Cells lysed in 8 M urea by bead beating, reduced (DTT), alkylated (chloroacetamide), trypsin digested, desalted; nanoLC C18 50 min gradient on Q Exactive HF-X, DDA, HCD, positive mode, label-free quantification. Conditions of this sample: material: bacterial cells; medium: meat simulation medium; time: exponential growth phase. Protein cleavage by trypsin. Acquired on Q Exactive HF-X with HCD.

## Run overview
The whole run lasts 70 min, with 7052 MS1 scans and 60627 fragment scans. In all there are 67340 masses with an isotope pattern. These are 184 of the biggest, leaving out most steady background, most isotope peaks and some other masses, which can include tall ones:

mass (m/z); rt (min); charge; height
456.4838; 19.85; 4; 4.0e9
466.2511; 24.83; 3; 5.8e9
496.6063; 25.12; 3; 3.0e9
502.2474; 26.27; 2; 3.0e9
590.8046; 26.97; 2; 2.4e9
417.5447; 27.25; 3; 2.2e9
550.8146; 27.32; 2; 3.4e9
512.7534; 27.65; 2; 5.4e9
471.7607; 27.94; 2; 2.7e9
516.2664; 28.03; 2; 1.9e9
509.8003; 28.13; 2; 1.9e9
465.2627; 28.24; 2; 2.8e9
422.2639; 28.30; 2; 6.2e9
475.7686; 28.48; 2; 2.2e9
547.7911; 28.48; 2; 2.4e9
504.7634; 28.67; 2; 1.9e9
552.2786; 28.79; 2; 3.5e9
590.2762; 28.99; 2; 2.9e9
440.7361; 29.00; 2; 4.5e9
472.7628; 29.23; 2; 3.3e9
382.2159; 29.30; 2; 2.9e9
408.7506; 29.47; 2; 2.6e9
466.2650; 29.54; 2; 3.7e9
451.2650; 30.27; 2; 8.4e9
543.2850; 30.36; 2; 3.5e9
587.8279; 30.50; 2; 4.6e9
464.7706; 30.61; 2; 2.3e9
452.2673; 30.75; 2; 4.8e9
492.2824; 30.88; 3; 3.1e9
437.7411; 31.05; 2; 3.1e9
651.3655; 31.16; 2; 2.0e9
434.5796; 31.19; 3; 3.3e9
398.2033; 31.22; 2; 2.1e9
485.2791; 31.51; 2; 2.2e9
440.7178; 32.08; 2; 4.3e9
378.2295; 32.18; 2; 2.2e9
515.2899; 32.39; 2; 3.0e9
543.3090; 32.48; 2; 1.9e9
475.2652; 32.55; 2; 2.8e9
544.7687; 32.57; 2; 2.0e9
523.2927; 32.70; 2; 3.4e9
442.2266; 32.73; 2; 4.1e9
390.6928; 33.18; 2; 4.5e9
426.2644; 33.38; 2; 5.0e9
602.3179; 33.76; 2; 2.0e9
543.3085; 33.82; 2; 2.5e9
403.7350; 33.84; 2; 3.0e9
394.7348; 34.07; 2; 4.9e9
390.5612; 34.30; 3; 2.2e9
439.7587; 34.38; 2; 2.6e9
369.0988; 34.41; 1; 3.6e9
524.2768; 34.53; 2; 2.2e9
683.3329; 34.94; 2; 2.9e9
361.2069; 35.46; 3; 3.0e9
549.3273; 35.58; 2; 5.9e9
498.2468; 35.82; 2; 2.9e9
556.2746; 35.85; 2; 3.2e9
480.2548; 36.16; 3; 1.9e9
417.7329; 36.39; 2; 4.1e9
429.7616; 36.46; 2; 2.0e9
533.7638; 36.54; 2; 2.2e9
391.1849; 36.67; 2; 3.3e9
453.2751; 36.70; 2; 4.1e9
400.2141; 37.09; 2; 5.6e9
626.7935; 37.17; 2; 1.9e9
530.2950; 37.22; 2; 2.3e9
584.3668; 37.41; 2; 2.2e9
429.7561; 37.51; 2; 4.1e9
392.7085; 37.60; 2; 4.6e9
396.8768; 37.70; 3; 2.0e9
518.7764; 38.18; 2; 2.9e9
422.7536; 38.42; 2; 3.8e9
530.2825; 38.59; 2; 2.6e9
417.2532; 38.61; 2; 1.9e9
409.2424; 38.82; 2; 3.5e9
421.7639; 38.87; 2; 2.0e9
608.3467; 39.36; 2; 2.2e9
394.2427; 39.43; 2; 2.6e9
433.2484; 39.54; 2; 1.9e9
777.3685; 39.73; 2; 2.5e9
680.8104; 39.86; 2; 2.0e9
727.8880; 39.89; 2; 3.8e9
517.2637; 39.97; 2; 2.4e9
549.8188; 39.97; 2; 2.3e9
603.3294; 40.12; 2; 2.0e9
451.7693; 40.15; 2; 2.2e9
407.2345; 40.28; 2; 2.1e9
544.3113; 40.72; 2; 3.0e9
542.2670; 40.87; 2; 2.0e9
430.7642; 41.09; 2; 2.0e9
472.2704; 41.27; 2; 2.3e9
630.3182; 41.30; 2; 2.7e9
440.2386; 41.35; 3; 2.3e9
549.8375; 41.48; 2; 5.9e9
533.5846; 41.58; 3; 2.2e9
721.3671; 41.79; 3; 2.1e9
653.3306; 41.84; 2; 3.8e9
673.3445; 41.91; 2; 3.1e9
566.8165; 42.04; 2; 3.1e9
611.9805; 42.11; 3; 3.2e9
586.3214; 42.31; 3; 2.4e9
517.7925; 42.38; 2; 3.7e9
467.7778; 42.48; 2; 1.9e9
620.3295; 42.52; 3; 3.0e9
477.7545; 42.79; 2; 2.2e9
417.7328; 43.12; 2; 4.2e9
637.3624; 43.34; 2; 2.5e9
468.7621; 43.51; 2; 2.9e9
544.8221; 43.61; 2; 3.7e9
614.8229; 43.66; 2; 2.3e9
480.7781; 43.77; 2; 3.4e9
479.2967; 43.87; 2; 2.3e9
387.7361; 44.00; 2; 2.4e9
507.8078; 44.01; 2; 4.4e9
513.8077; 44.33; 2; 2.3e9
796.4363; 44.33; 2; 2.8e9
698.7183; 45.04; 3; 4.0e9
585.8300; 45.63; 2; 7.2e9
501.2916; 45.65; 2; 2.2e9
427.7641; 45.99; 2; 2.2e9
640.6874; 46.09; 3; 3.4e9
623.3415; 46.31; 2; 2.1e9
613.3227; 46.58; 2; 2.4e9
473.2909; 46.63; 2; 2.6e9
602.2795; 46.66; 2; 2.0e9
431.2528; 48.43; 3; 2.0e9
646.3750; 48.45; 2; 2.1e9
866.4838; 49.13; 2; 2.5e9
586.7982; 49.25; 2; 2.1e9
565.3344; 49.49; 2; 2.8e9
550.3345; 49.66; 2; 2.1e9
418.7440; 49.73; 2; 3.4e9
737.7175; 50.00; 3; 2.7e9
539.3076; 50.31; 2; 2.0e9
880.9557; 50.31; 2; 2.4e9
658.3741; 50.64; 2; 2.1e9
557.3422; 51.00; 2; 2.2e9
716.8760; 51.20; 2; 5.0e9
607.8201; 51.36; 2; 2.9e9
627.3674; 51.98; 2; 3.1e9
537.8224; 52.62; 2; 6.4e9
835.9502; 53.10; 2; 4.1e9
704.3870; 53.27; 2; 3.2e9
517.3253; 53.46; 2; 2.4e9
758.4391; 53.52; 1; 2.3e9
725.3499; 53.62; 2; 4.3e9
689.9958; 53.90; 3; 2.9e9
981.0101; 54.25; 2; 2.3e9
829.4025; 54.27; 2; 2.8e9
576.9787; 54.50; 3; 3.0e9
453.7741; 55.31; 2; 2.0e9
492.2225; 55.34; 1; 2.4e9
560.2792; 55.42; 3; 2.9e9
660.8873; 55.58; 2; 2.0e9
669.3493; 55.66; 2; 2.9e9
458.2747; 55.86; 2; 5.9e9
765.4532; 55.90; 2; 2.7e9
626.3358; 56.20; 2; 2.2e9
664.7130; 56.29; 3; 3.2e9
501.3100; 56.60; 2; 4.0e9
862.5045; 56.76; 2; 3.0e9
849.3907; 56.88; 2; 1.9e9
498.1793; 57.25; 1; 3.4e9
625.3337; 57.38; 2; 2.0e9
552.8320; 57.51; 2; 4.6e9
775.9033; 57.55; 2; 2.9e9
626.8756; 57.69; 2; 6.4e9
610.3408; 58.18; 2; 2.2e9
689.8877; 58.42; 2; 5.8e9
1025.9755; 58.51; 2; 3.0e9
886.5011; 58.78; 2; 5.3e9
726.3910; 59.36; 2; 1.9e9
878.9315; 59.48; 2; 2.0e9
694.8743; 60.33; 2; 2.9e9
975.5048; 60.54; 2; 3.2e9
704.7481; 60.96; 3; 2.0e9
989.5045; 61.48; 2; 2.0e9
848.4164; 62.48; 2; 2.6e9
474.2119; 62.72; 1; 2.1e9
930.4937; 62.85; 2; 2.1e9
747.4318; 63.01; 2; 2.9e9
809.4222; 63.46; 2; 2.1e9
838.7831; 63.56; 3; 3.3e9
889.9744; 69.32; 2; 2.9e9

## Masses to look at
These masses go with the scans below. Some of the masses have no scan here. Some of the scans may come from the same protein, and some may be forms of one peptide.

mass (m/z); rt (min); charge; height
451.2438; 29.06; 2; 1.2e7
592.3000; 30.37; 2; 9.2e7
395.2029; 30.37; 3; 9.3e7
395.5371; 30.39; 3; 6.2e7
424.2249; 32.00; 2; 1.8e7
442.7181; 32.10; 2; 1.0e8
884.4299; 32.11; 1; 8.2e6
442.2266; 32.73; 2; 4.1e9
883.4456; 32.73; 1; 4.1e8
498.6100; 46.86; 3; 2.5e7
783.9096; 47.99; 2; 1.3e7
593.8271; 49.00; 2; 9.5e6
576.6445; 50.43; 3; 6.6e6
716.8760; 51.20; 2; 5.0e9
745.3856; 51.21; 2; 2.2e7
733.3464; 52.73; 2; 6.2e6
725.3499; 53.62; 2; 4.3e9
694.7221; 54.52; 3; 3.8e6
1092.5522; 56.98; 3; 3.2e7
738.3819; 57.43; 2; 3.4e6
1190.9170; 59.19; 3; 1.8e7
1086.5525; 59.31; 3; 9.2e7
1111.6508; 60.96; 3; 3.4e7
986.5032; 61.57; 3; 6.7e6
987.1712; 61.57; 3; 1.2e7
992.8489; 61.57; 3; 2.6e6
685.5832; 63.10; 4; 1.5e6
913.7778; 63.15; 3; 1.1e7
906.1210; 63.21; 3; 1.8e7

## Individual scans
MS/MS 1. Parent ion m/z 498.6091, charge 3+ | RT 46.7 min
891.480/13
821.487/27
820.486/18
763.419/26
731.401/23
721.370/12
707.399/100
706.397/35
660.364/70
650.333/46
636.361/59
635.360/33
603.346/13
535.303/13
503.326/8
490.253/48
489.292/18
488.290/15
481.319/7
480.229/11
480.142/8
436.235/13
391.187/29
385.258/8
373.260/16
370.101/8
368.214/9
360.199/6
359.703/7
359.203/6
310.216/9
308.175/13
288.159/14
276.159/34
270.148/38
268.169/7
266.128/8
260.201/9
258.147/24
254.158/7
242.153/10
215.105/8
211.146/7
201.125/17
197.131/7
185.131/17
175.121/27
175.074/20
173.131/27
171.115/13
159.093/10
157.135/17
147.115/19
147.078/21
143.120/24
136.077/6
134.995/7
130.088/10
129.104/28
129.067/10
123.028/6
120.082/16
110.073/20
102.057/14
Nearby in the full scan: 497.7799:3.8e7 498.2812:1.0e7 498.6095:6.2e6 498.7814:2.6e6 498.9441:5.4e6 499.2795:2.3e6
Fragment ions:
102.057  imm E
110.073  imm H
129.104  y1-H2O
130.088  y1-NH3
143.120  a2
147.115  y1
171.115  b2
242.153  internal-LAG
258.147  y2-H2O
276.159  y2
308.175  b3
391.187  y3
436.235  b4
480.229  internal-HQVD
490.253  y4
535.303  b5
603.346  y5
650.333  b6
660.364  y6
731.401  y7
763.419  b7
891.480  b9
Suggested sequence: GIHQVDLAGIVDEK
Confidence: almost certain, 99%
Source protein: Zinc-dependent alcohol dehydrogenase family protein (KII88_01880, A0AB35FY11)

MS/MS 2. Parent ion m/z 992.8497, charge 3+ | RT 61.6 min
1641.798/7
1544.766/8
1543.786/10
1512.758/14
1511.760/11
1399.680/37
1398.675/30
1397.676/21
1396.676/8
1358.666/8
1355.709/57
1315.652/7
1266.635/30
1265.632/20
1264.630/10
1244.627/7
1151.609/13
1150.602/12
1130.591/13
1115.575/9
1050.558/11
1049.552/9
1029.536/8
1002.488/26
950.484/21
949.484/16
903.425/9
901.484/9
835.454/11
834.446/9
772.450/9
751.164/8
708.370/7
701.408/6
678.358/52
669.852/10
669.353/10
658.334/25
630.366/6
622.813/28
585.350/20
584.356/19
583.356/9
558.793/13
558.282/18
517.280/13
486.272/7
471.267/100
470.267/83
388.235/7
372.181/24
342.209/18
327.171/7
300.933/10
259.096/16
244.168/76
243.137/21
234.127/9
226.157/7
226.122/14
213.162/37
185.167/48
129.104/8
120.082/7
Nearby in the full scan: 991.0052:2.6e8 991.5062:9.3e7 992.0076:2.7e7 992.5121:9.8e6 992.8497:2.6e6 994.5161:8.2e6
Fragment ions:
327.171  internal-PQT
342.209  internal-VIE
388.235  y4
517.280  y5
630.366  y6
669.353  y13-H2O++
669.852  y13-NH3++
678.358  y13++
701.408  y7
772.450  y8
901.484  y9
903.425  b8
1002.488  b9
1029.536  y10
1115.575  b10
1130.591  y11
1244.627  b11
1315.652  b12
1355.709  y13
1641.798  y16-NH3
Suggested sequence: IPDAEYDVVIEAVGM(ox)PQTQEAAIEAAAR via the M+3 peak
Confidence: highly likely, 90%
Source protein: Zinc-dependent alcohol dehydrogenase family protein (KII88_01880, A0AB35FY11)

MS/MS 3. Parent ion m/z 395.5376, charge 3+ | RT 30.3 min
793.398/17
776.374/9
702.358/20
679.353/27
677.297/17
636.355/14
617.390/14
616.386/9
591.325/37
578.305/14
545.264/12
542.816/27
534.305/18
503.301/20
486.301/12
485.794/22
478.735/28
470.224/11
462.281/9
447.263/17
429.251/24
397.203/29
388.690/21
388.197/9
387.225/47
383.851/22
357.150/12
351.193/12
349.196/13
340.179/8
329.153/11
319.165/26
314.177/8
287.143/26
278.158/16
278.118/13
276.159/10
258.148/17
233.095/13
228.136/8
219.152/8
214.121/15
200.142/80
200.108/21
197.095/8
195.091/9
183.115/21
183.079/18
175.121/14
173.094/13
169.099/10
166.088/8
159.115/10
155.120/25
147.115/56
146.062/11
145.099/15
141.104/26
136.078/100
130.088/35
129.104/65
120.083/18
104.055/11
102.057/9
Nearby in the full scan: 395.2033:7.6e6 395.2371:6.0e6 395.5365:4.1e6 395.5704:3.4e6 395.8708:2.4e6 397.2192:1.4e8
Fragment ions:
104.055  imm M
129.104  y1-H2O
130.088  y1-NH3
136.078  imm Y
147.115  y1
200.142  a2
228.136  b2
278.118  internal-YN
319.165  y3
340.179  y6++
388.197  y7-H2O++
388.690  y7-NH3++
397.203  y7++
429.251  y4-H2O
447.263  y4
470.224  y8-NH3++
478.735  y8++
578.305  y5
679.353  y6
776.374  y7-NH3
793.398  y7
Suggested sequence: NIYNTMKGDK via the M+1 peak
Confidence: almost certain, 99%
Source protein: Zinc-dependent alcohol dehydrogenase family protein (KII88_01880, A0AB35FY11)

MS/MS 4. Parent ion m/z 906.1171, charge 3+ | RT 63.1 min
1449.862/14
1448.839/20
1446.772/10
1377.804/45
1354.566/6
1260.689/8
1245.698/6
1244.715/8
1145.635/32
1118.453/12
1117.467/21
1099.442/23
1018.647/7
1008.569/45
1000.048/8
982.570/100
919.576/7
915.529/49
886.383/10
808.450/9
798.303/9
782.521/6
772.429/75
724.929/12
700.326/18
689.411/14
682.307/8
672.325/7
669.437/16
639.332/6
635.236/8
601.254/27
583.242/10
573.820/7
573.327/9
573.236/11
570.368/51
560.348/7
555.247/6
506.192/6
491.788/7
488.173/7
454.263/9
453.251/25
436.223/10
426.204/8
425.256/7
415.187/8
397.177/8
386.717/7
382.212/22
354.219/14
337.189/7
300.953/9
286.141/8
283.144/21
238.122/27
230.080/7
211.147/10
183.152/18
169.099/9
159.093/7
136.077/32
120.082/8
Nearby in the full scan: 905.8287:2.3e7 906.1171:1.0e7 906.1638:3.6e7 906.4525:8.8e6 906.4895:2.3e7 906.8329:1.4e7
Fragment ions:
120.082  imm F
136.077  imm Y
230.080  b3
386.717  y7++
426.204  internal-PDNV
491.788  y9++
506.192  b5
560.348  y5
635.236  b6
772.429  y7
798.303  b7
982.570  y9
1099.442  b10-H2O
1117.467  b10
1145.635  y10
1244.715  y11
1354.566  b13-H2O
Suggested sequence: DGGFEEYFTAPASVVYPIPDNVSLK via the M+1 peak
Confidence: highly likely, 90%
Source protein: Zinc-dependent alcohol dehydrogenase family protein (KII88_01880, A0AB35FY11)

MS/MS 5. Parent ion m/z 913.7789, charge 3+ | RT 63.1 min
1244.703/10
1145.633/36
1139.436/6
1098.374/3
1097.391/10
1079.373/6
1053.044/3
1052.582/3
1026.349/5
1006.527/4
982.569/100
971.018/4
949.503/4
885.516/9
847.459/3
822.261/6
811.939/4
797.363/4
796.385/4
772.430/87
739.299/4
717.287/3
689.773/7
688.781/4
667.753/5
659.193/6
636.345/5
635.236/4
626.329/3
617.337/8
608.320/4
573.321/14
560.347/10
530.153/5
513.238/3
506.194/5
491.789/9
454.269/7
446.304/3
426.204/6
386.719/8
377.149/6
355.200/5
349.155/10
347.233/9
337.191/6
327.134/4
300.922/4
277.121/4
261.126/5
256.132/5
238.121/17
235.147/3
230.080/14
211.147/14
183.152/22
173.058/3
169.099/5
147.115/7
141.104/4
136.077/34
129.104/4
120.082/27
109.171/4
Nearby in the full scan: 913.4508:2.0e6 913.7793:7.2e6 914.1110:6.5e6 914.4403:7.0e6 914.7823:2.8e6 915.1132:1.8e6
Fragment ions:
120.082  imm F
129.104  y1-H2O
136.077  imm Y
141.104  internal-AP-CO
147.115  y1
169.099  internal-AP
173.058  b2
183.152  internal-PI-CO
211.147  internal-PI
230.080  b3
238.121  internal-PAS-H2O
256.132  internal-PAS
261.126  internal-YP
277.121  internal-FE
327.134  internal-PDN
347.233  y3
349.155  a4
355.200  internal-PASV
377.149  b4
386.719  y7++
426.204  internal-PDNV
446.304  y4
454.269  internal-PASVV
491.789  y9++
506.194  b5
513.238  internal-PDNVS
560.347  y5
573.321  y10++
617.337  internal-PASVVY
636.345  internal-PIPDNV
659.193  b6
772.430  y7
822.261  b7
885.516  y8
982.569  y9
1145.633  y10
1244.703  y11
Suggested sequence: DGGFEEYFTAPASVVYPIPDNVSLK with an aluminium ion in place of three protons (+23.958 Da); the site is not settled
Confidence: highly likely, 90%
Source protein: Zinc-dependent alcohol dehydrogenase family protein (KII88_01880, A0AB35FY11)

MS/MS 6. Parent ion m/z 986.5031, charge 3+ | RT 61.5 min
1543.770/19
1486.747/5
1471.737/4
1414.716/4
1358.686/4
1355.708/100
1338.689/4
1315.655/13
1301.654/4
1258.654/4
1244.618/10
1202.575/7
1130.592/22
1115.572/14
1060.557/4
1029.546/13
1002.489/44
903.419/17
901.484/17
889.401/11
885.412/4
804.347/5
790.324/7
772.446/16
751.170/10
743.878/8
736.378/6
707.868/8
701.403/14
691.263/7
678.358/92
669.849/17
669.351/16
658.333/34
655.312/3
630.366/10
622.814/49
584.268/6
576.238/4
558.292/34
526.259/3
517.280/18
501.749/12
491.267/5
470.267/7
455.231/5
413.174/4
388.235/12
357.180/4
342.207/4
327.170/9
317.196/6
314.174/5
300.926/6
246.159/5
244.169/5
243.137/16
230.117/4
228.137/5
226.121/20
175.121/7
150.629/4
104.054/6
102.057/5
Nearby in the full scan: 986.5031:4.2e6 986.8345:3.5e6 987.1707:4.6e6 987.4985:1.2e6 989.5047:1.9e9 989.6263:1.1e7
Fragment ions:
102.057  imm E
104.054  imm M
175.121  y1
226.121  internal-PQ
228.137  internal-AVG
230.117  internal-QT
243.137  internal-IE
246.159  y2
314.174  internal-DVV
317.196  y3
327.170  internal-PQT
342.207  internal-VIE
357.180  internal-EAVG
388.235  y4
413.174  internal-PDAE
455.231  internal-PQTQ
517.280  y5
526.259  b5
576.238  internal-PDAEY
630.366  y6
655.312  internal-PQTQEA
669.351  y13-H2O++
669.849  y13-NH3++
678.358  y13++
691.263  internal-PDAEYD
701.403  y7
743.878  y14++
772.446  y8
804.347  b7
885.412  b8-H2O
901.484  y9
903.419  b8
1002.489  b9
1029.546  y10
1115.572  b10
1130.592  y11
1244.618  b11
1258.654  y12
1315.655  b12
1338.689  y13-NH3
1355.708  y13
1414.716  b13
1471.737  b14
1486.747  y14
1543.770  y15
Suggested sequence: IPDAEYDVVIEAVGMPQTQEAAIEAAAR
Confidence: almost certain, 98%
Source protein: Zinc-dependent alcohol dehydrogenase family protein (KII88_01880, A0AB35FY11)

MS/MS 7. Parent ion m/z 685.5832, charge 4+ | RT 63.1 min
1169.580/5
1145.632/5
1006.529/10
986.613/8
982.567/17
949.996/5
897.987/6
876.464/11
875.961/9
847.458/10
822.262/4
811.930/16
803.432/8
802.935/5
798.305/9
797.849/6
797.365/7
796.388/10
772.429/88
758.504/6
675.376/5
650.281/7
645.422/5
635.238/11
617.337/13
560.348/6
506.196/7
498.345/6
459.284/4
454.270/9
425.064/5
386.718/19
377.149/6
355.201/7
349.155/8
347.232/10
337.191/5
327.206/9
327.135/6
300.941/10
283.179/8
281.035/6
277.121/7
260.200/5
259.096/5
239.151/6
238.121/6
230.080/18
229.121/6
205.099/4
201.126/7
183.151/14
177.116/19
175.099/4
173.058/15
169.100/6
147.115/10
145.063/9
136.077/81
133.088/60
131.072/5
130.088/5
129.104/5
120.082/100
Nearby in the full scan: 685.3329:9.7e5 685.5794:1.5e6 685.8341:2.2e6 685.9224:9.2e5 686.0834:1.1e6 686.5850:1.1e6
Same neutral mass and time as scan 5, whose b5, b7, y3, y5, y7, y7++, y9 and y10 recur. So this is probably the same peptide, though this scan can't settle it alone.
Fragment ions: none made
Suggested sequence: no confident match

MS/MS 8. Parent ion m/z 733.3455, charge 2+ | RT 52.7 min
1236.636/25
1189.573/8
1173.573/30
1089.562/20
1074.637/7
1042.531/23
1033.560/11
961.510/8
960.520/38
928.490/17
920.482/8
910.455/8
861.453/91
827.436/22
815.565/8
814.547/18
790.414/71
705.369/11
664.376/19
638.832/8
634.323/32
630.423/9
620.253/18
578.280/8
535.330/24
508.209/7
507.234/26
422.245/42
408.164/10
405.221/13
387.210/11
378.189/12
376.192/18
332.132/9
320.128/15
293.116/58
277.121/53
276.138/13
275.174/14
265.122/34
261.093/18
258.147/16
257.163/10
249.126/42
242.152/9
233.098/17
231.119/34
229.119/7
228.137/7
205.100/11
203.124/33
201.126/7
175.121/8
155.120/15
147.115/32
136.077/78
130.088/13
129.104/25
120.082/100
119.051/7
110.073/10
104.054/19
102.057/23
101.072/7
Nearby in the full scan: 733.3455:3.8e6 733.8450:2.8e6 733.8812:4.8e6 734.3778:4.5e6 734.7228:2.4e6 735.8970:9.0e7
Fragment ions:
101.072  imm Q
102.057  imm E
104.054  imm M
120.082  imm F
129.104  y1-H2O
130.088  y1-NH3
136.077  imm Y
147.115  y1
249.126  a2
257.163  y2-H2O
258.147  y2-NH3
275.174  y2
277.121  b2
405.221  y3-NH3
422.245  y3
508.209  internal-NTYE
535.330  y4
664.376  y5
827.436  y6
928.490  y7
1042.531  y8
1189.573  y9
Suggested sequence: FEM(ox)NTYEIFQK
Confidence: almost certain, 99%
Source protein: Zinc-dependent alcohol dehydrogenase family protein (KII88_01880, A0AB35FY11)
Likely co-fragmented peptide: VMFEVAGVSEATAR (2+, m/z 733.88): y1 175.121, b2 231.119, b3 378.189, b4 507.234, y6 634.323, y8 790.414, y9 861.453, y10 960.520, y11 1089.562, y12 1236.636

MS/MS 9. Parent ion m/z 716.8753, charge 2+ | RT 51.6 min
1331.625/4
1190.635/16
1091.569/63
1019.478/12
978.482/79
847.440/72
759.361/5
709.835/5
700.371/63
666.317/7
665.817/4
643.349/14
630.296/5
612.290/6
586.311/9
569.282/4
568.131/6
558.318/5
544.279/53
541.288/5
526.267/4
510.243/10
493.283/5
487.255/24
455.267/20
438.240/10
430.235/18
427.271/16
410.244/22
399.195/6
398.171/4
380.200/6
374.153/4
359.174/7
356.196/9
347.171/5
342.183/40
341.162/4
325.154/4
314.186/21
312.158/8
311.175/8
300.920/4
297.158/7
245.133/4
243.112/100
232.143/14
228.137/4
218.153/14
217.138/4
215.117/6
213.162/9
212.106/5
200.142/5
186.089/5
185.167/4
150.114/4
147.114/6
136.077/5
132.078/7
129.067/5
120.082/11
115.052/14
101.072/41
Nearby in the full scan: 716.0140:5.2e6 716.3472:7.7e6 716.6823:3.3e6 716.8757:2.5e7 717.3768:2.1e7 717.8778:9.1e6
Fragment ions:
101.072  imm Q
115.052  b2
120.082  imm F
147.114  y1
185.167  internal-VL-CO
186.089  internal-GQ
200.142  y2-H2O
212.106  internal-GGP
213.162  internal-VL
215.117  a3
217.138  internal-LM-CO
218.153  y2
228.137  internal-QV
243.112  b3
245.133  internal-LM
311.175  internal-VGGP
314.186  a4
325.154  b4-NH3
342.183  b4
427.271  a5
430.235  y4
438.240  b5-NH3
455.267  b5
487.255  y5
526.267  y6-H2O
544.279  y6
558.318  a6
569.282  b6-NH3
586.311  b6
643.349  y7
700.371  y8
847.440  y9
978.482  y10
1091.569  y11
1190.635  y12
Suggested sequence: GGQVLMFGVGGPDAK
Confidence: almost certain, 99%
Source protein: Zinc-dependent alcohol dehydrogenase family protein (KII88_01880, A0AB35FY11)

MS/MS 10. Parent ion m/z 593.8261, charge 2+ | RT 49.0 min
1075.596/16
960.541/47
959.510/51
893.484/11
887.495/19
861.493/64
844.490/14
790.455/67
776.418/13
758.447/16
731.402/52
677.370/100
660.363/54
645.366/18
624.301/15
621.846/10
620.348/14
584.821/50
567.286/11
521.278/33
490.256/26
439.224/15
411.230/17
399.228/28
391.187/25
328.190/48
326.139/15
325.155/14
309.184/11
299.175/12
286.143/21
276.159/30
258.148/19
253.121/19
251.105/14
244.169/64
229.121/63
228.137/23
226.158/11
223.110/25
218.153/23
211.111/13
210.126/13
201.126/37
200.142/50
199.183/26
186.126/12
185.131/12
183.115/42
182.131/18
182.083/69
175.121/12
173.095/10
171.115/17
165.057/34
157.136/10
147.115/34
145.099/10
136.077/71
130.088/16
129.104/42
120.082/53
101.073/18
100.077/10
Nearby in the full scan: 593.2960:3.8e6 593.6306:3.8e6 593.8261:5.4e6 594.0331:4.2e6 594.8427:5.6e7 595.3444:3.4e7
Compared with scan 1, this peptide measures about 307.17 Da lighter. Shared peaks include that scan's y1, y2, y3, y4, y6 and y7. Moved by the same mass: that scan's b5 to 228.137 (b2 here).
Fragment ions:
101.073  a1
129.104  y1-H2O
130.088  y1-NH3
147.115  y1
200.142  a2
210.126  b2-H2O
211.111  b2-NH3
228.137  b2
258.148  y2-H2O
276.159  y2
325.155  b3-H2O
326.139  b3-NH3
328.190  internal-VDL
391.187  y3
399.228  internal-VDLA
439.224  b4-NH3
490.256  y4
521.278  y10-NH3++
567.286  b6-NH3
584.821  precursor-H2O++
660.363  y6
731.402  y7
844.490  y8
893.484  b9-H2O
959.510  y9
Suggested sequence: QVDLAGIVDEK
Confidence: almost certain, 99%
Source protein: Zinc-dependent alcohol dehydrogenase family protein (KII88_01880, A0AB35FY11)

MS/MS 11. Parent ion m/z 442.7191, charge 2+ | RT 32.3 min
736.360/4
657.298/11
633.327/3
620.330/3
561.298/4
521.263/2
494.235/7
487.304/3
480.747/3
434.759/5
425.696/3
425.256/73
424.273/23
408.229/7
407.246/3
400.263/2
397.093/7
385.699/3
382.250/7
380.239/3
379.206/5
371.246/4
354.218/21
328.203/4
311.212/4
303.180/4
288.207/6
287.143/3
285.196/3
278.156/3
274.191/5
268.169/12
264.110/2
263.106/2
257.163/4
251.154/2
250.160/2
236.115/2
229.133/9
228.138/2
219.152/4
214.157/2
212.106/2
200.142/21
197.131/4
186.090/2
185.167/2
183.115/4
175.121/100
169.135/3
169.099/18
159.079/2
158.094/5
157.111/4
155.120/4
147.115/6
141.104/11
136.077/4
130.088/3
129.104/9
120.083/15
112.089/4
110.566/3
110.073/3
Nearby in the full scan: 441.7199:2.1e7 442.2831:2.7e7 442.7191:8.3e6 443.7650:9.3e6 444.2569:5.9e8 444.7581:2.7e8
Fragment ions:
129.104  y1-H2O
130.088  y1-NH3
136.077  imm Y
147.115  y1
200.142  a2
228.138  b2
278.156  y2
379.206  y3
385.699  y6++
494.235  y4
657.298  y5
Suggested sequence: NIYN(deam)TMK
Confidence: highly likely, 85%
Source protein: Zinc-dependent alcohol dehydrogenase family protein (KII88_01880, A0AB35FY11)

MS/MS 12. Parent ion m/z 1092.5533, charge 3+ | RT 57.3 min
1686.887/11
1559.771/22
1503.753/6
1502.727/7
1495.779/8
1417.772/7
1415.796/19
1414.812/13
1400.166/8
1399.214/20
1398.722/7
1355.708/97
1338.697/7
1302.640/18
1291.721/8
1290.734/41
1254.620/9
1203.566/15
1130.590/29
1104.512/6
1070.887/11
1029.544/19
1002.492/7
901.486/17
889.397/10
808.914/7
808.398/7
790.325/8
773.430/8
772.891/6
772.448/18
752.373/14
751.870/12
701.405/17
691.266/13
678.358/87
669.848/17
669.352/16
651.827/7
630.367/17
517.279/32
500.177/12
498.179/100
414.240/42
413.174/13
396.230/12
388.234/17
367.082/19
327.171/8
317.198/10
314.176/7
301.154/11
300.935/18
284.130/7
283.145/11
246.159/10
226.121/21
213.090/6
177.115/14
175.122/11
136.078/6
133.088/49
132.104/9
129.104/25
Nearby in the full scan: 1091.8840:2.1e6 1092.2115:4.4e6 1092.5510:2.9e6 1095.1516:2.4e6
Fragment ions:
136.078  imm Y
175.122  y1
213.090  internal-PD
226.121  internal-PQ
246.159  y2
283.145  b3-H2O
284.130  b3-NH3
301.154  b3
314.176  internal-DVV
317.198  y3
327.171  internal-PQT
388.234  y4
396.230  b4-H2O
413.174  internal-PDAE
414.240  b4
517.279  y5
630.367  y6
651.827  b12++
669.352  y13-H2O++
669.848  y13-NH3++
678.358  y13++
691.266  internal-PDAEYD
701.405  y7
751.870  y14++
752.373  y14++ iso1
772.448  y8
772.891  b14++
808.398  b15++
901.486  y9
1029.544  y10
1104.512  b10
1130.590  y11
1203.566  b11
1302.640  b12
1338.697  y13-NH3
1355.708  y13
1502.727  y14
1559.771  y15
Suggested sequence: GDKIPDAEYDVVIEAVGM(ox)PQTQEAAIEAAAR via the M+2 peak
Confidence: almost certain, 99%
Source protein: Zinc-dependent alcohol dehydrogenase family protein (KII88_01880, A0AB35FY11)

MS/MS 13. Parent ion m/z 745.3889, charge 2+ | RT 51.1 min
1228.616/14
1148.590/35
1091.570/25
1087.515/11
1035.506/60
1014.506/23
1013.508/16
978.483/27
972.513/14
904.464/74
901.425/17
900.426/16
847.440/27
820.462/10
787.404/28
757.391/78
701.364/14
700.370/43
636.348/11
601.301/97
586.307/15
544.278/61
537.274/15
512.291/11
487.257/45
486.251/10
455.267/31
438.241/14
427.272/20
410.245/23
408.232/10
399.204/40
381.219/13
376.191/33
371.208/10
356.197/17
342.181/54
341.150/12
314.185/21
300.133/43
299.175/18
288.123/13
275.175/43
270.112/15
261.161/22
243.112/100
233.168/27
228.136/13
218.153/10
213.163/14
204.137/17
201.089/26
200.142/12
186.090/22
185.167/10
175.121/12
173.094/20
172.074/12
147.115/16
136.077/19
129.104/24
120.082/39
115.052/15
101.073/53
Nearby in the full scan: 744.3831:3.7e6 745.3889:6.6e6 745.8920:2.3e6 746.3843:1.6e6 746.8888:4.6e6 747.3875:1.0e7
Relative to scan 9, this peptide measures about 57.03 Da heavier. The peaks in common include that scan's b2, b3, b4, b5, b6, y1 and y2. Moved by the same mass: scan 9's y4 to 487.257, y5 to 544.278, y6 to 601.301, y7 to 700.370, y8 to 757.391.
Fragment ions:
101.073  imm Q
115.052  b2
120.082  imm F
129.104  y1-H2O
147.115  y1
185.167  internal-VL-CO
186.090  internal-GQ
200.142  y2-H2O
213.163  internal-VL
218.153  y2
228.136  internal-QV
243.112  b3
270.112  internal-PD(cam)
314.185  a4
341.150  internal-PD(cam)A
342.181  b4
427.272  a5
438.241  b5-NH3
455.267  b5
487.257  y4
544.278  y5
586.307  b6
601.301  y6
700.370  y7
757.391  y8
904.464  y9
1035.506  y10
1148.590  y11
Suggested sequence: GGQVLMFGVGGPD(cam)AK
Confidence: more likely than not, 70%
Source protein: Zinc-dependent alcohol dehydrogenase family protein (KII88_01880, A0AB35FY11), if the peptide is right

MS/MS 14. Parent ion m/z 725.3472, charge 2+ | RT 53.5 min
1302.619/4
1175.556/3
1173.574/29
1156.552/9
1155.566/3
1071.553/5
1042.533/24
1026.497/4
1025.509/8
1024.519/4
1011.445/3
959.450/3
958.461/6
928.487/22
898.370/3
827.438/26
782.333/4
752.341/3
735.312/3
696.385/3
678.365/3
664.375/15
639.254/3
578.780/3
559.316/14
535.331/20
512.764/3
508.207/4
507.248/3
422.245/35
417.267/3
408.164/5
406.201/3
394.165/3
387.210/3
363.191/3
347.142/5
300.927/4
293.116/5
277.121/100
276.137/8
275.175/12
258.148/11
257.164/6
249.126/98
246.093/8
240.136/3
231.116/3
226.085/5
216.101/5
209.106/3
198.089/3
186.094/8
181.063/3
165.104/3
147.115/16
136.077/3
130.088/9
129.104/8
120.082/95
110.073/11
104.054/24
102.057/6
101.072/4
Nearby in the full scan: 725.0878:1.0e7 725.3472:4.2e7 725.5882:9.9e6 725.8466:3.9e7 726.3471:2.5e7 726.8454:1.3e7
Relative to scan 8, this peptide measures about 16.00 Da lighter. Shared peaks include that scan's y1, y2, y3, y4, y5, y6, y7 and y8. Moved by the same mass: that scan's y9 to 1173.574.
Fragment ions:
101.072  imm Q
102.057  imm E
104.054  imm M
120.082  imm F
129.104  y1-H2O
130.088  y1-NH3
136.077  imm Y
147.115  y1
198.089  internal-NT-H2O
216.101  internal-NT
246.093  internal-MN
249.126  a2
257.164  y2-H2O
258.148  y2-NH3
275.175  y2
276.137  internal-FQ
277.121  b2
293.116  internal-YE
347.142  internal-MNT
394.165  internal-TYE
406.201  internal-YEI
408.164  b3
422.245  y3
507.248  internal-TYEI
508.207  internal-NTYE
512.764  y8-H2O++
535.331  y4
578.780  y9-NH3++
664.375  y5
827.438  y6
928.487  y7
1024.519  y8-H2O
1025.509  y8-NH3
1042.533  y8
1155.566  y9-H2O
1156.552  y9-NH3
1173.574  y9
1302.619  y10
Suggested sequence: FEMNTYEIFQK
Confidence: almost certain, 99%
Source protein: Zinc-dependent alcohol dehydrogenase family protein (KII88_01880, A0AB35FY11)

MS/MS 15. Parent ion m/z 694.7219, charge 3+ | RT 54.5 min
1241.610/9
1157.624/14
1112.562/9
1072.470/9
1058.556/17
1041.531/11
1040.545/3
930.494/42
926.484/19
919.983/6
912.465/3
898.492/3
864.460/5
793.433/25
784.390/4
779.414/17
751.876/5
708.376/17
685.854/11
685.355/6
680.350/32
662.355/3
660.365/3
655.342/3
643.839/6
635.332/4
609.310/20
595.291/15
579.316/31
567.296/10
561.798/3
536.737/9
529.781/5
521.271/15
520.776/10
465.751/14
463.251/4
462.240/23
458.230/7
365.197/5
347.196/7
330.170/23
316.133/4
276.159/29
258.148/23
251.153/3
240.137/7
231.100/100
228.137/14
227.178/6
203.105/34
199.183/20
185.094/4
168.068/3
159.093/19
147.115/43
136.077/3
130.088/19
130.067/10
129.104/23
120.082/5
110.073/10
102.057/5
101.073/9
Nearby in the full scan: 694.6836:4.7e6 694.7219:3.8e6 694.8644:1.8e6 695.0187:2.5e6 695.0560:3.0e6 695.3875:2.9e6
Compared with scan 1, this peptide measures about 588.34 Da heavier. The peaks in common include that scan's y1, y2 and y6.
Fragment ions:
101.073  imm Q
102.057  imm E
110.073  imm H
129.104  y1-H2O
130.067  y2-NH3++
130.088  y1-NH3
136.077  imm Y
147.115  y1
199.183  a2
227.178  b2
258.148  y2-H2O
276.159  y2
365.197  internal-HQV
660.365  y6
662.355  y12++
864.460  y16++
919.983  y17-NH3++
Suggested sequence: LLQAYGIHQVDLAGIVDEK
Confidence: more likely than not, 80%
Source protein: Zinc-dependent alcohol dehydrogenase family protein (KII88_01880, A0AB35FY11), if the peptide is right

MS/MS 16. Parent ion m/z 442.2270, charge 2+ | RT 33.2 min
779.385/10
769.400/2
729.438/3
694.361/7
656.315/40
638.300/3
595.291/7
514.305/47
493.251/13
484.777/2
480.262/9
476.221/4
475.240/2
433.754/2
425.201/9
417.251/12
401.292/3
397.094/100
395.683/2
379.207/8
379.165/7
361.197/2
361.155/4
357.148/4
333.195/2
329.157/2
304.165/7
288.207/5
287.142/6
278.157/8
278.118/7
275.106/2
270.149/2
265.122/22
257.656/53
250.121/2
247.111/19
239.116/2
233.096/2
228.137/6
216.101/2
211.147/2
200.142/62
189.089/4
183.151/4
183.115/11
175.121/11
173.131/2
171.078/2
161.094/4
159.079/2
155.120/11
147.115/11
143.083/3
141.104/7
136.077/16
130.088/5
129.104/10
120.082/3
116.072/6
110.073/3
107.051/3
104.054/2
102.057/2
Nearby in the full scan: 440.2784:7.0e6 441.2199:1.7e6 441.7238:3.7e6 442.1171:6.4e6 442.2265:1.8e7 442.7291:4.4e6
Compared with scan 11, the neutral mass is about 0.98 Da lighter. Shared peaks include that scan's b2, y1, y2 and y3. Shifted by that mass: that scan's y4 to 493.251, y5 to 656.315.
Fragment ions:
104.054  imm M
129.104  y1-H2O
130.088  y1-NH3
136.077  imm Y
147.115  y1
200.142  a2
228.137  b2
278.157  y2
361.155  internal-YNT-H2O
361.197  y3-H2O
379.165  internal-YNT
379.207  y3
475.240  y4-H2O
476.221  y4-NH3
493.251  y4
638.300  y5-H2O
656.315  y5
769.400  y6
Suggested sequence: NIYNTMK
Confidence: almost certain, 99%
Source protein: Zinc-dependent alcohol dehydrogenase family protein (KII88_01880, A0AB35FY11)
Likely co-fragmented peptide: STVDFGTR (2+, m/z 441.73): y1 175.121, b2 189.089, y3 333.195, y4 480.262, y5 595.291, y6 694.361

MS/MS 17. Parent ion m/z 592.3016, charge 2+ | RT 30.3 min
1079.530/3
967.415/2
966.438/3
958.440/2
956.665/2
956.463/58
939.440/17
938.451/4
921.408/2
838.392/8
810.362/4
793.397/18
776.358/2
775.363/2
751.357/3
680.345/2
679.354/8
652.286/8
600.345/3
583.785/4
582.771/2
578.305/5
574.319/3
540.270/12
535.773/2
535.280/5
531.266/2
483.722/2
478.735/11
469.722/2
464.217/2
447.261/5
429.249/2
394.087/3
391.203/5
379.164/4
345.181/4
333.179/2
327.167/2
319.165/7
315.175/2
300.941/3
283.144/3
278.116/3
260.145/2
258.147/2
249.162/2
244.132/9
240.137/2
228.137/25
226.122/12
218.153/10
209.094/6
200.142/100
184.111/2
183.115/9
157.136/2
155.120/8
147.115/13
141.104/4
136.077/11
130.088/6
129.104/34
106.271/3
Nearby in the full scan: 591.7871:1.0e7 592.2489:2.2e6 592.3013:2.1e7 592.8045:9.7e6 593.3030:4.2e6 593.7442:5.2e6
Against scan 16, the neutral mass is about 300.15 Da heavier. The peaks in common include scan 16's b2 and y1. Moved by the same mass: that scan's y2 to 578.305 (y5 here), y3 to 679.354 (y6 here), y4 to 793.397 (y7 here), y5 to 956.463 (y8 here).
Fragment ions:
129.104  y1-H2O
130.088  y1-NH3
136.077  imm Y
147.115  y1
200.142  a2
228.137  b2
244.132  y2-H2O
260.145  internal-MK
278.116  internal-YN
319.165  y3
379.164  internal-YNT
391.203  b3
429.249  y4-H2O
447.261  y4
478.735  y8++
535.280  y9++
578.305  y5
583.785  precursor-NH3++
679.354  y6
793.397  y7
938.451  y8-H2O
939.440  y8-NH3
956.463  y8
Suggested sequence: NIYNTMKGDK
Confidence: almost certain, 99%
Source protein: Zinc-dependent alcohol dehydrogenase family protein (KII88_01880, A0AB35FY11)
Likely co-fragmented peptide: DKTSVGMMDAK (2+, m/z 591.79): y2 218.153, y3 333.179, b3 345.181, y6 652.286, y7 751.357, y8 838.392

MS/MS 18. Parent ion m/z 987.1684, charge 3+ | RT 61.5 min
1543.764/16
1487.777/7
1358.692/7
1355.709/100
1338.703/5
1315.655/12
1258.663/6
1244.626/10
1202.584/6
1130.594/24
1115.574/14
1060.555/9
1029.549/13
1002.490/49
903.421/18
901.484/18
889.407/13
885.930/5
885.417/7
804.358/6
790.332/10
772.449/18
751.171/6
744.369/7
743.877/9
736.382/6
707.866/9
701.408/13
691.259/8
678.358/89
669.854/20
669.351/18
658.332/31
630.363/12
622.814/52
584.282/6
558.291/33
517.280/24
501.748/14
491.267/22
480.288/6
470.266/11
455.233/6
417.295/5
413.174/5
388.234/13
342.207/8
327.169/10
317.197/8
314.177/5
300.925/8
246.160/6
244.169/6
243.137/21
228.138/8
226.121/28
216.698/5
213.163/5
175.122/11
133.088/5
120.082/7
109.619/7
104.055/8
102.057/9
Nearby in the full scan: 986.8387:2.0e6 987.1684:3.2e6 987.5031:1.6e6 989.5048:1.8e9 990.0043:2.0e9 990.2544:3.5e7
Fragment ions:
102.057  imm E
104.055  imm M
175.122  y1
213.163  internal-VI
226.121  internal-PQ
228.138  internal-AVG
243.137  internal-IE
246.160  y2
314.177  internal-DVV
317.197  y3
327.169  internal-PQT
342.207  internal-VIE
388.234  y4
413.174  internal-PDAE
455.233  internal-PQTQ
517.280  y5
630.363  y6
669.351  y13-H2O++
669.854  y13-NH3++
678.358  y13++
701.408  y7
743.877  y14++
772.449  y8
804.358  b7
885.417  b8-H2O
901.484  y9
903.421  b8
1002.490  b9
1029.549  y10
1115.574  b10
1130.594  y11
1244.626  b11
1258.663  y12
1315.655  b12
1355.709  y13
1543.764  y15
Suggested sequence: IPDAEYDVVIEAVGMPQTQEAAIEAAAR via the M+2 peak
Confidence: almost certain, 98%
Source protein: Zinc-dependent alcohol dehydrogenase family protein (KII88_01880, A0AB35FY11)

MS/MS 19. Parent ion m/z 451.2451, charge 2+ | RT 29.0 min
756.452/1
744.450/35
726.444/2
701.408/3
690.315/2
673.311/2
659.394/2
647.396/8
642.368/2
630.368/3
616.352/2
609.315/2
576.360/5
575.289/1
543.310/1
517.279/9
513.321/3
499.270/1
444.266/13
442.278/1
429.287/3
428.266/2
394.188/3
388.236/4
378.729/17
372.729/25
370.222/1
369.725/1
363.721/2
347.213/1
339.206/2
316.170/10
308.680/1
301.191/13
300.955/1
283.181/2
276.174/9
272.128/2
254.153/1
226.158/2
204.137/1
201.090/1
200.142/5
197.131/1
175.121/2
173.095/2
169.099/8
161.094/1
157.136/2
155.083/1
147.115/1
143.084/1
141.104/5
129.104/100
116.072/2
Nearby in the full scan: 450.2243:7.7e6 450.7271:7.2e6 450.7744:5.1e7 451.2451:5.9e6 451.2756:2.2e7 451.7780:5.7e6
Relative to scan 6, the neutral mass is about 2056.01 Da lighter. Recurring here: that scan's y1, y4, y5, y6 and y7.
Fragment ions:
173.095  a2
175.121  y1
201.090  b2
272.128  b3
370.222  y4-H2O
388.236  y4
499.270  y5-H2O
517.279  y5
630.368  y6
701.408  y7
Suggested sequence: EAAIEAAAR
Confidence: highly likely, 85%
Source protein: Zinc-dependent alcohol dehydrogenase family protein (KII88_01880, A0AB35FY11)

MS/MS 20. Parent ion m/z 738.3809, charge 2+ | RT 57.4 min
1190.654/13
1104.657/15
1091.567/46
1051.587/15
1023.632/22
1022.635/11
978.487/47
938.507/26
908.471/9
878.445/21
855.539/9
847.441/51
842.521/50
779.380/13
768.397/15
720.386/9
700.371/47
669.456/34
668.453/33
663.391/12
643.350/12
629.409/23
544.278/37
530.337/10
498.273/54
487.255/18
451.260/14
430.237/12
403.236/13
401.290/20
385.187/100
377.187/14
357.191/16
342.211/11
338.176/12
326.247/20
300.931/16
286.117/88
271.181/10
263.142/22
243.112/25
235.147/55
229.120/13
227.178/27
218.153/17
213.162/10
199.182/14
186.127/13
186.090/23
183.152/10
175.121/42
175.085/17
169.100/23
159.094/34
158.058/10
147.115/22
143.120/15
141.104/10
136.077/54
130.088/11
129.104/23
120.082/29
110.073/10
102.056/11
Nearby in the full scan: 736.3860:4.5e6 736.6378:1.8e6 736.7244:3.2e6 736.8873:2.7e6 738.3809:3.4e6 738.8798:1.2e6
Relative to scan 9, the neutral mass is about 43.01 Da heavier. Recurring here: scan 9's y4, y5, y6, y7, y8, y9, y10 and y11. Shifted by that mass: that scan's b2 to 158.058, b3 to 286.117, b4 to 385.187, b5 to 498.273.
Fragment ions:
120.082  imm F
129.104  y1-H2O
130.088  y1-NH3
147.115  y1
158.058  b2
218.153  y2
286.117  b3
357.191  a4
385.187  b4
430.237  y4
487.255  y5
498.273  b5
544.278  y6
643.350  y7
700.371  y8
847.441  y9
978.487  y10
1091.567  y11
Suggested sequence: (carb)-GGQVLMFGVGGPDAK
Confidence: highly likely, 90%
Source protein: Zinc-dependent alcohol dehydrogenase family protein (KII88_01880, A0AB35FY11)

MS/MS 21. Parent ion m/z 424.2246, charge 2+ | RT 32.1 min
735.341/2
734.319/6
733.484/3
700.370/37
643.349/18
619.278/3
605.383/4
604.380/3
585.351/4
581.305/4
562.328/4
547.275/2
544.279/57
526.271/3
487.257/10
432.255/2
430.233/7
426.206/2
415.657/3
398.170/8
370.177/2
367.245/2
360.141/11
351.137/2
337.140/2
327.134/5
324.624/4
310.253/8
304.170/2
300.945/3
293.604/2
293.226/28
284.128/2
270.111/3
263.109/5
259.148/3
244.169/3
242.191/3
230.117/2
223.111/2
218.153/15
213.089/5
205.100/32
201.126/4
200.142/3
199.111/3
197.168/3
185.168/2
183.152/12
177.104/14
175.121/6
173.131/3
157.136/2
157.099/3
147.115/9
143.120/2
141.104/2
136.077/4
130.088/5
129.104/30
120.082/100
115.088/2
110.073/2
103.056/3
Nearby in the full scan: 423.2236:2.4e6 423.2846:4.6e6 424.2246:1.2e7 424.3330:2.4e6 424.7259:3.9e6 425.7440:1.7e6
Compared with scan 9, this peptide measures about 585.30 Da lighter. Recurring here: scan 9's y1, y2, y4, y5, y6, y7 and y8.
Fragment ions:
120.082  imm F
129.104  y1-H2O
130.088  y1-NH3
147.115  y1
157.099  internal-GV
177.104  a2
200.142  y2-H2O
201.126  y2-NH3
205.100  b2
213.089  internal-PD
218.153  y2
270.111  internal-GPD
284.128  internal-PDA
304.170  b3
327.134  internal-GGPD
430.233  y4
487.257  y5
526.271  y6-H2O
544.279  y6
643.349  y7
700.370  y8
Suggested sequence: FGVGGPDAK
Confidence: almost certain, 99%
Source protein: Zinc-dependent alcohol dehydrogenase family protein (KII88_01880, A0AB35FY11)

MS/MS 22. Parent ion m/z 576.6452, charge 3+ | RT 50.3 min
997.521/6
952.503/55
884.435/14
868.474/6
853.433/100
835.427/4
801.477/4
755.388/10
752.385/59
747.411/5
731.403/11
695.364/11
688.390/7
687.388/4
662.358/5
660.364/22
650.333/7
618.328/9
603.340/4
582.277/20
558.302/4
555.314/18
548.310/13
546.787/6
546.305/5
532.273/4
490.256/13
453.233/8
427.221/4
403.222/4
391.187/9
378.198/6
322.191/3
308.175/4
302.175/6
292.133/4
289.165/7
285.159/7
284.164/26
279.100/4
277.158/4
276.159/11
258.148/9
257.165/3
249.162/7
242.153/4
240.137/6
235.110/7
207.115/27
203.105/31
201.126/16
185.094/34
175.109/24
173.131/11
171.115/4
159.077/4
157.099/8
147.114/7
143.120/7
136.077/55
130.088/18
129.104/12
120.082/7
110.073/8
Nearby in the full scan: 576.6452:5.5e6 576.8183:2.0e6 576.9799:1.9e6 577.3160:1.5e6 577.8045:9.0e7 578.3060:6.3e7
Relative to scan 1, this peptide measures about 234.11 Da heavier. Recurring here: scan 1's y1, y2, y3, y4, y5, y6 and y7. Moved by the same mass: scan 1's b6 to 884.435 (b8 here), b7 to 997.521 (b9 here).
Fragment ions:
110.073  imm H
129.104  y1-H2O
130.088  y1-NH3
136.077  imm Y
147.114  y1
207.115  a2
235.110  b2
242.153  internal-LAG
258.148  y2-H2O
276.159  y2
292.133  b3
302.175  y5++
308.175  internal-GIH
391.187  y3
490.256  y4
603.340  y5
660.364  y6
662.358  y12++
731.403  y7
747.411  y14++
752.385  b7-NH3
884.435  b8
997.521  b9
Suggested sequence: AYGIHQVDLAGIVDEK
Confidence: almost certain, 99%
Source protein: Zinc-dependent alcohol dehydrogenase family protein (KII88_01880, A0AB35FY11)

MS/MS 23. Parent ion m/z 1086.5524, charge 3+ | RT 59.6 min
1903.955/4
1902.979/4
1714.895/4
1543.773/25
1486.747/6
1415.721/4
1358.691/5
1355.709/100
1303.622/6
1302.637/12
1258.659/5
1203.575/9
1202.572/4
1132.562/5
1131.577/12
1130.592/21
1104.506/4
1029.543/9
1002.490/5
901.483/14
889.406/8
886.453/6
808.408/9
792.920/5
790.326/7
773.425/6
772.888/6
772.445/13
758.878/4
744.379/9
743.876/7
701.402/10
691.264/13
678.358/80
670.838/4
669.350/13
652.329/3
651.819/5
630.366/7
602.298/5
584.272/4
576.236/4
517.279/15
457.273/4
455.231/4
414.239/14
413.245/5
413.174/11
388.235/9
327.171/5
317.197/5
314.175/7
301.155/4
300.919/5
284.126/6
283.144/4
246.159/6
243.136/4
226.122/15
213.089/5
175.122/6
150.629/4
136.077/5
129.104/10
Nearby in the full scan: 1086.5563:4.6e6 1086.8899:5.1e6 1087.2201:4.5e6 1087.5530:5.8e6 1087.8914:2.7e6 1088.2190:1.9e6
Against scan 6, the neutral mass is about 300.15 Da heavier. Recurring here: scan 6's y10, y11, y12, y13, y13++, y14, y14++ and y15. Moved by the same mass: that scan's b7 to 1104.506 (b10 here), b8 to 1203.575 (b11 here), b9 to 1302.637 (b12 here), b10 to 1415.721 (b13 here).
Fragment ions:
136.077  imm Y
175.122  y1
213.089  internal-PD
226.122  internal-PQ
243.136  internal-IE
246.159  y2
283.144  b3-H2O
284.126  b3-NH3
301.155  b3
314.175  internal-DVV
317.197  y3
327.171  internal-PQT
388.235  y4
413.174  internal-PDAE
413.245  internal-VIEA
414.239  b4
455.231  internal-PQTQ
517.279  y5
576.236  internal-PDAEY
584.272  internal-PQTQE
630.366  y6
651.819  b12++
669.350  y13-H2O++
678.358  y13++
691.264  internal-PDAEYD
701.402  y7
743.876  y14++
744.379  y14++ iso1
772.445  y8
772.888  b14++
808.408  b15++
886.453  b17++
901.483  y9
1029.543  y10
1104.506  b10
1130.592  y11
1203.575  b11
1258.659  y12
1302.637  b12
1355.709  y13
1415.721  b13
1486.747  y14
1543.773  y15
Suggested sequence: GDKIPDAEYDVVIEAVGMPQTQEAAIEAAAR
Confidence: almost certain, 99%
Source protein: Zinc-dependent alcohol dehydrogenase family protein (KII88_01880, A0AB35FY11)

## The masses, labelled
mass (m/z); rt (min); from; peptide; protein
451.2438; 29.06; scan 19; EAAIEAAAR; Zinc-dependent alcohol dehydrogenase family protein (A0AB35FY11)
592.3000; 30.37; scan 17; NIYNTMKGDK; Zinc-dependent alcohol dehydrogenase family protein (A0AB35FY11)
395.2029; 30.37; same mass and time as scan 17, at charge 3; NIYNTMKGDK; Zinc-dependent alcohol dehydrogenase family protein (A0AB35FY11)
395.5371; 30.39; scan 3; NIYNTMKGDK via the M+1 peak; Zinc-dependent alcohol dehydrogenase family protein (A0AB35FY11)
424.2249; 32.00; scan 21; FGVGGPDAK; Zinc-dependent alcohol dehydrogenase family protein (A0AB35FY11)
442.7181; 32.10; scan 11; NIYN(deam)TMK; Zinc-dependent alcohol dehydrogenase family protein (A0AB35FY11)
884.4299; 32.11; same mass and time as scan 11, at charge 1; NIYN(deam)TMK; Zinc-dependent alcohol dehydrogenase family protein (A0AB35FY11)
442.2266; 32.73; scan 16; NIYNTMK; Zinc-dependent alcohol dehydrogenase family protein (A0AB35FY11)
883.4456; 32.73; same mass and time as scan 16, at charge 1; NIYNTMK; Zinc-dependent alcohol dehydrogenase family protein (A0AB35FY11)
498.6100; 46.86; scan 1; GIHQVDLAGIVDEK; Zinc-dependent alcohol dehydrogenase family protein (A0AB35FY11)
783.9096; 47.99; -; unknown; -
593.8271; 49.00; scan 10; QVDLAGIVDEK; Zinc-dependent alcohol dehydrogenase family protein (A0AB35FY11)
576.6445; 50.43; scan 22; AYGIHQVDLAGIVDEK; Zinc-dependent alcohol dehydrogenase family protein (A0AB35FY11)
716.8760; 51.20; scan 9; GGQVLMFGVGGPDAK; Zinc-dependent alcohol dehydrogenase family protein (A0AB35FY11)
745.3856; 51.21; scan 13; GGQVLMFGVGGPD(cam)AK (uncertain); Zinc-dependent alcohol dehydrogenase family protein (A0AB35FY11), if the peptide is right
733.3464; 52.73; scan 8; FEM(ox)NTYEIFQK; Zinc-dependent alcohol dehydrogenase family protein (A0AB35FY11)
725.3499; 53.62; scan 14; FEMNTYEIFQK; Zinc-dependent alcohol dehydrogenase family protein (A0AB35FY11)
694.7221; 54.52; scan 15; LLQAYGIHQVDLAGIVDEK (uncertain); Zinc-dependent alcohol dehydrogenase family protein (A0AB35FY11), if the peptide is right
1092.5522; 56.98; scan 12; GDKIPDAEYDVVIEAVGM(ox)PQTQEAAIEAAAR via the M+2 peak; Zinc-dependent alcohol dehydrogenase family protein (A0AB35FY11)
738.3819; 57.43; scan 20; (carb)-GGQVLMFGVGGPDAK; Zinc-dependent alcohol dehydrogenase family protein (A0AB35FY11)
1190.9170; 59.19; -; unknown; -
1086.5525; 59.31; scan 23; GDKIPDAEYDVVIEAVGMPQTQEAAIEAAAR; Zinc-dependent alcohol dehydrogenase family protein (A0AB35FY11)
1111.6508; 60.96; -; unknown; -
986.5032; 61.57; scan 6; IPDAEYDVVIEAVGMPQTQEAAIEAAAR; Zinc-dependent alcohol dehydrogenase family protein (A0AB35FY11)
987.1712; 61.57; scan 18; IPDAEYDVVIEAVGMPQTQEAAIEAAAR via the M+2 peak; Zinc-dependent alcohol dehydrogenase family protein (A0AB35FY11)
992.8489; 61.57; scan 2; IPDAEYDVVIEAVGM(ox)PQTQEAAIEAAAR via the M+3 peak; Zinc-dependent alcohol dehydrogenase family protein (A0AB35FY11)
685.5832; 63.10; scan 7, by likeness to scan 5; DGGFEEYFTAPASVVYPIPDNVSLK + an aluminium ion in place of three protons (+23.958 Da) (site open); Zinc-dependent alcohol dehydrogenase family protein (A0AB35FY11)
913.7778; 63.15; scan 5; DGGFEEYFTAPASVVYPIPDNVSLK with an aluminium ion in place of three protons (+23.958 Da) (unlocalised); Zinc-dependent alcohol dehydrogenase family protein (A0AB35FY11)
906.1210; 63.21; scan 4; DGGFEEYFTAPASVVYPIPDNVSLK via the M+1 peak; Zinc-dependent alcohol dehydrogenase family protein (A0AB35FY11)

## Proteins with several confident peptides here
- Scans 1, 2, 3, 4, 5, 6, 8, 9, 10, 11, 12, 14, 16, 17, 18, 19, 20, 21, 22 and 23: 12 peptides of Zinc-dependent alcohol dehydrogenase family protein (KII88_01880, A0AB35FY11). These scans cover residues 116-140, 184-199 and 211-274 of its 338 residues. Scans 13 and 15 may belong here too.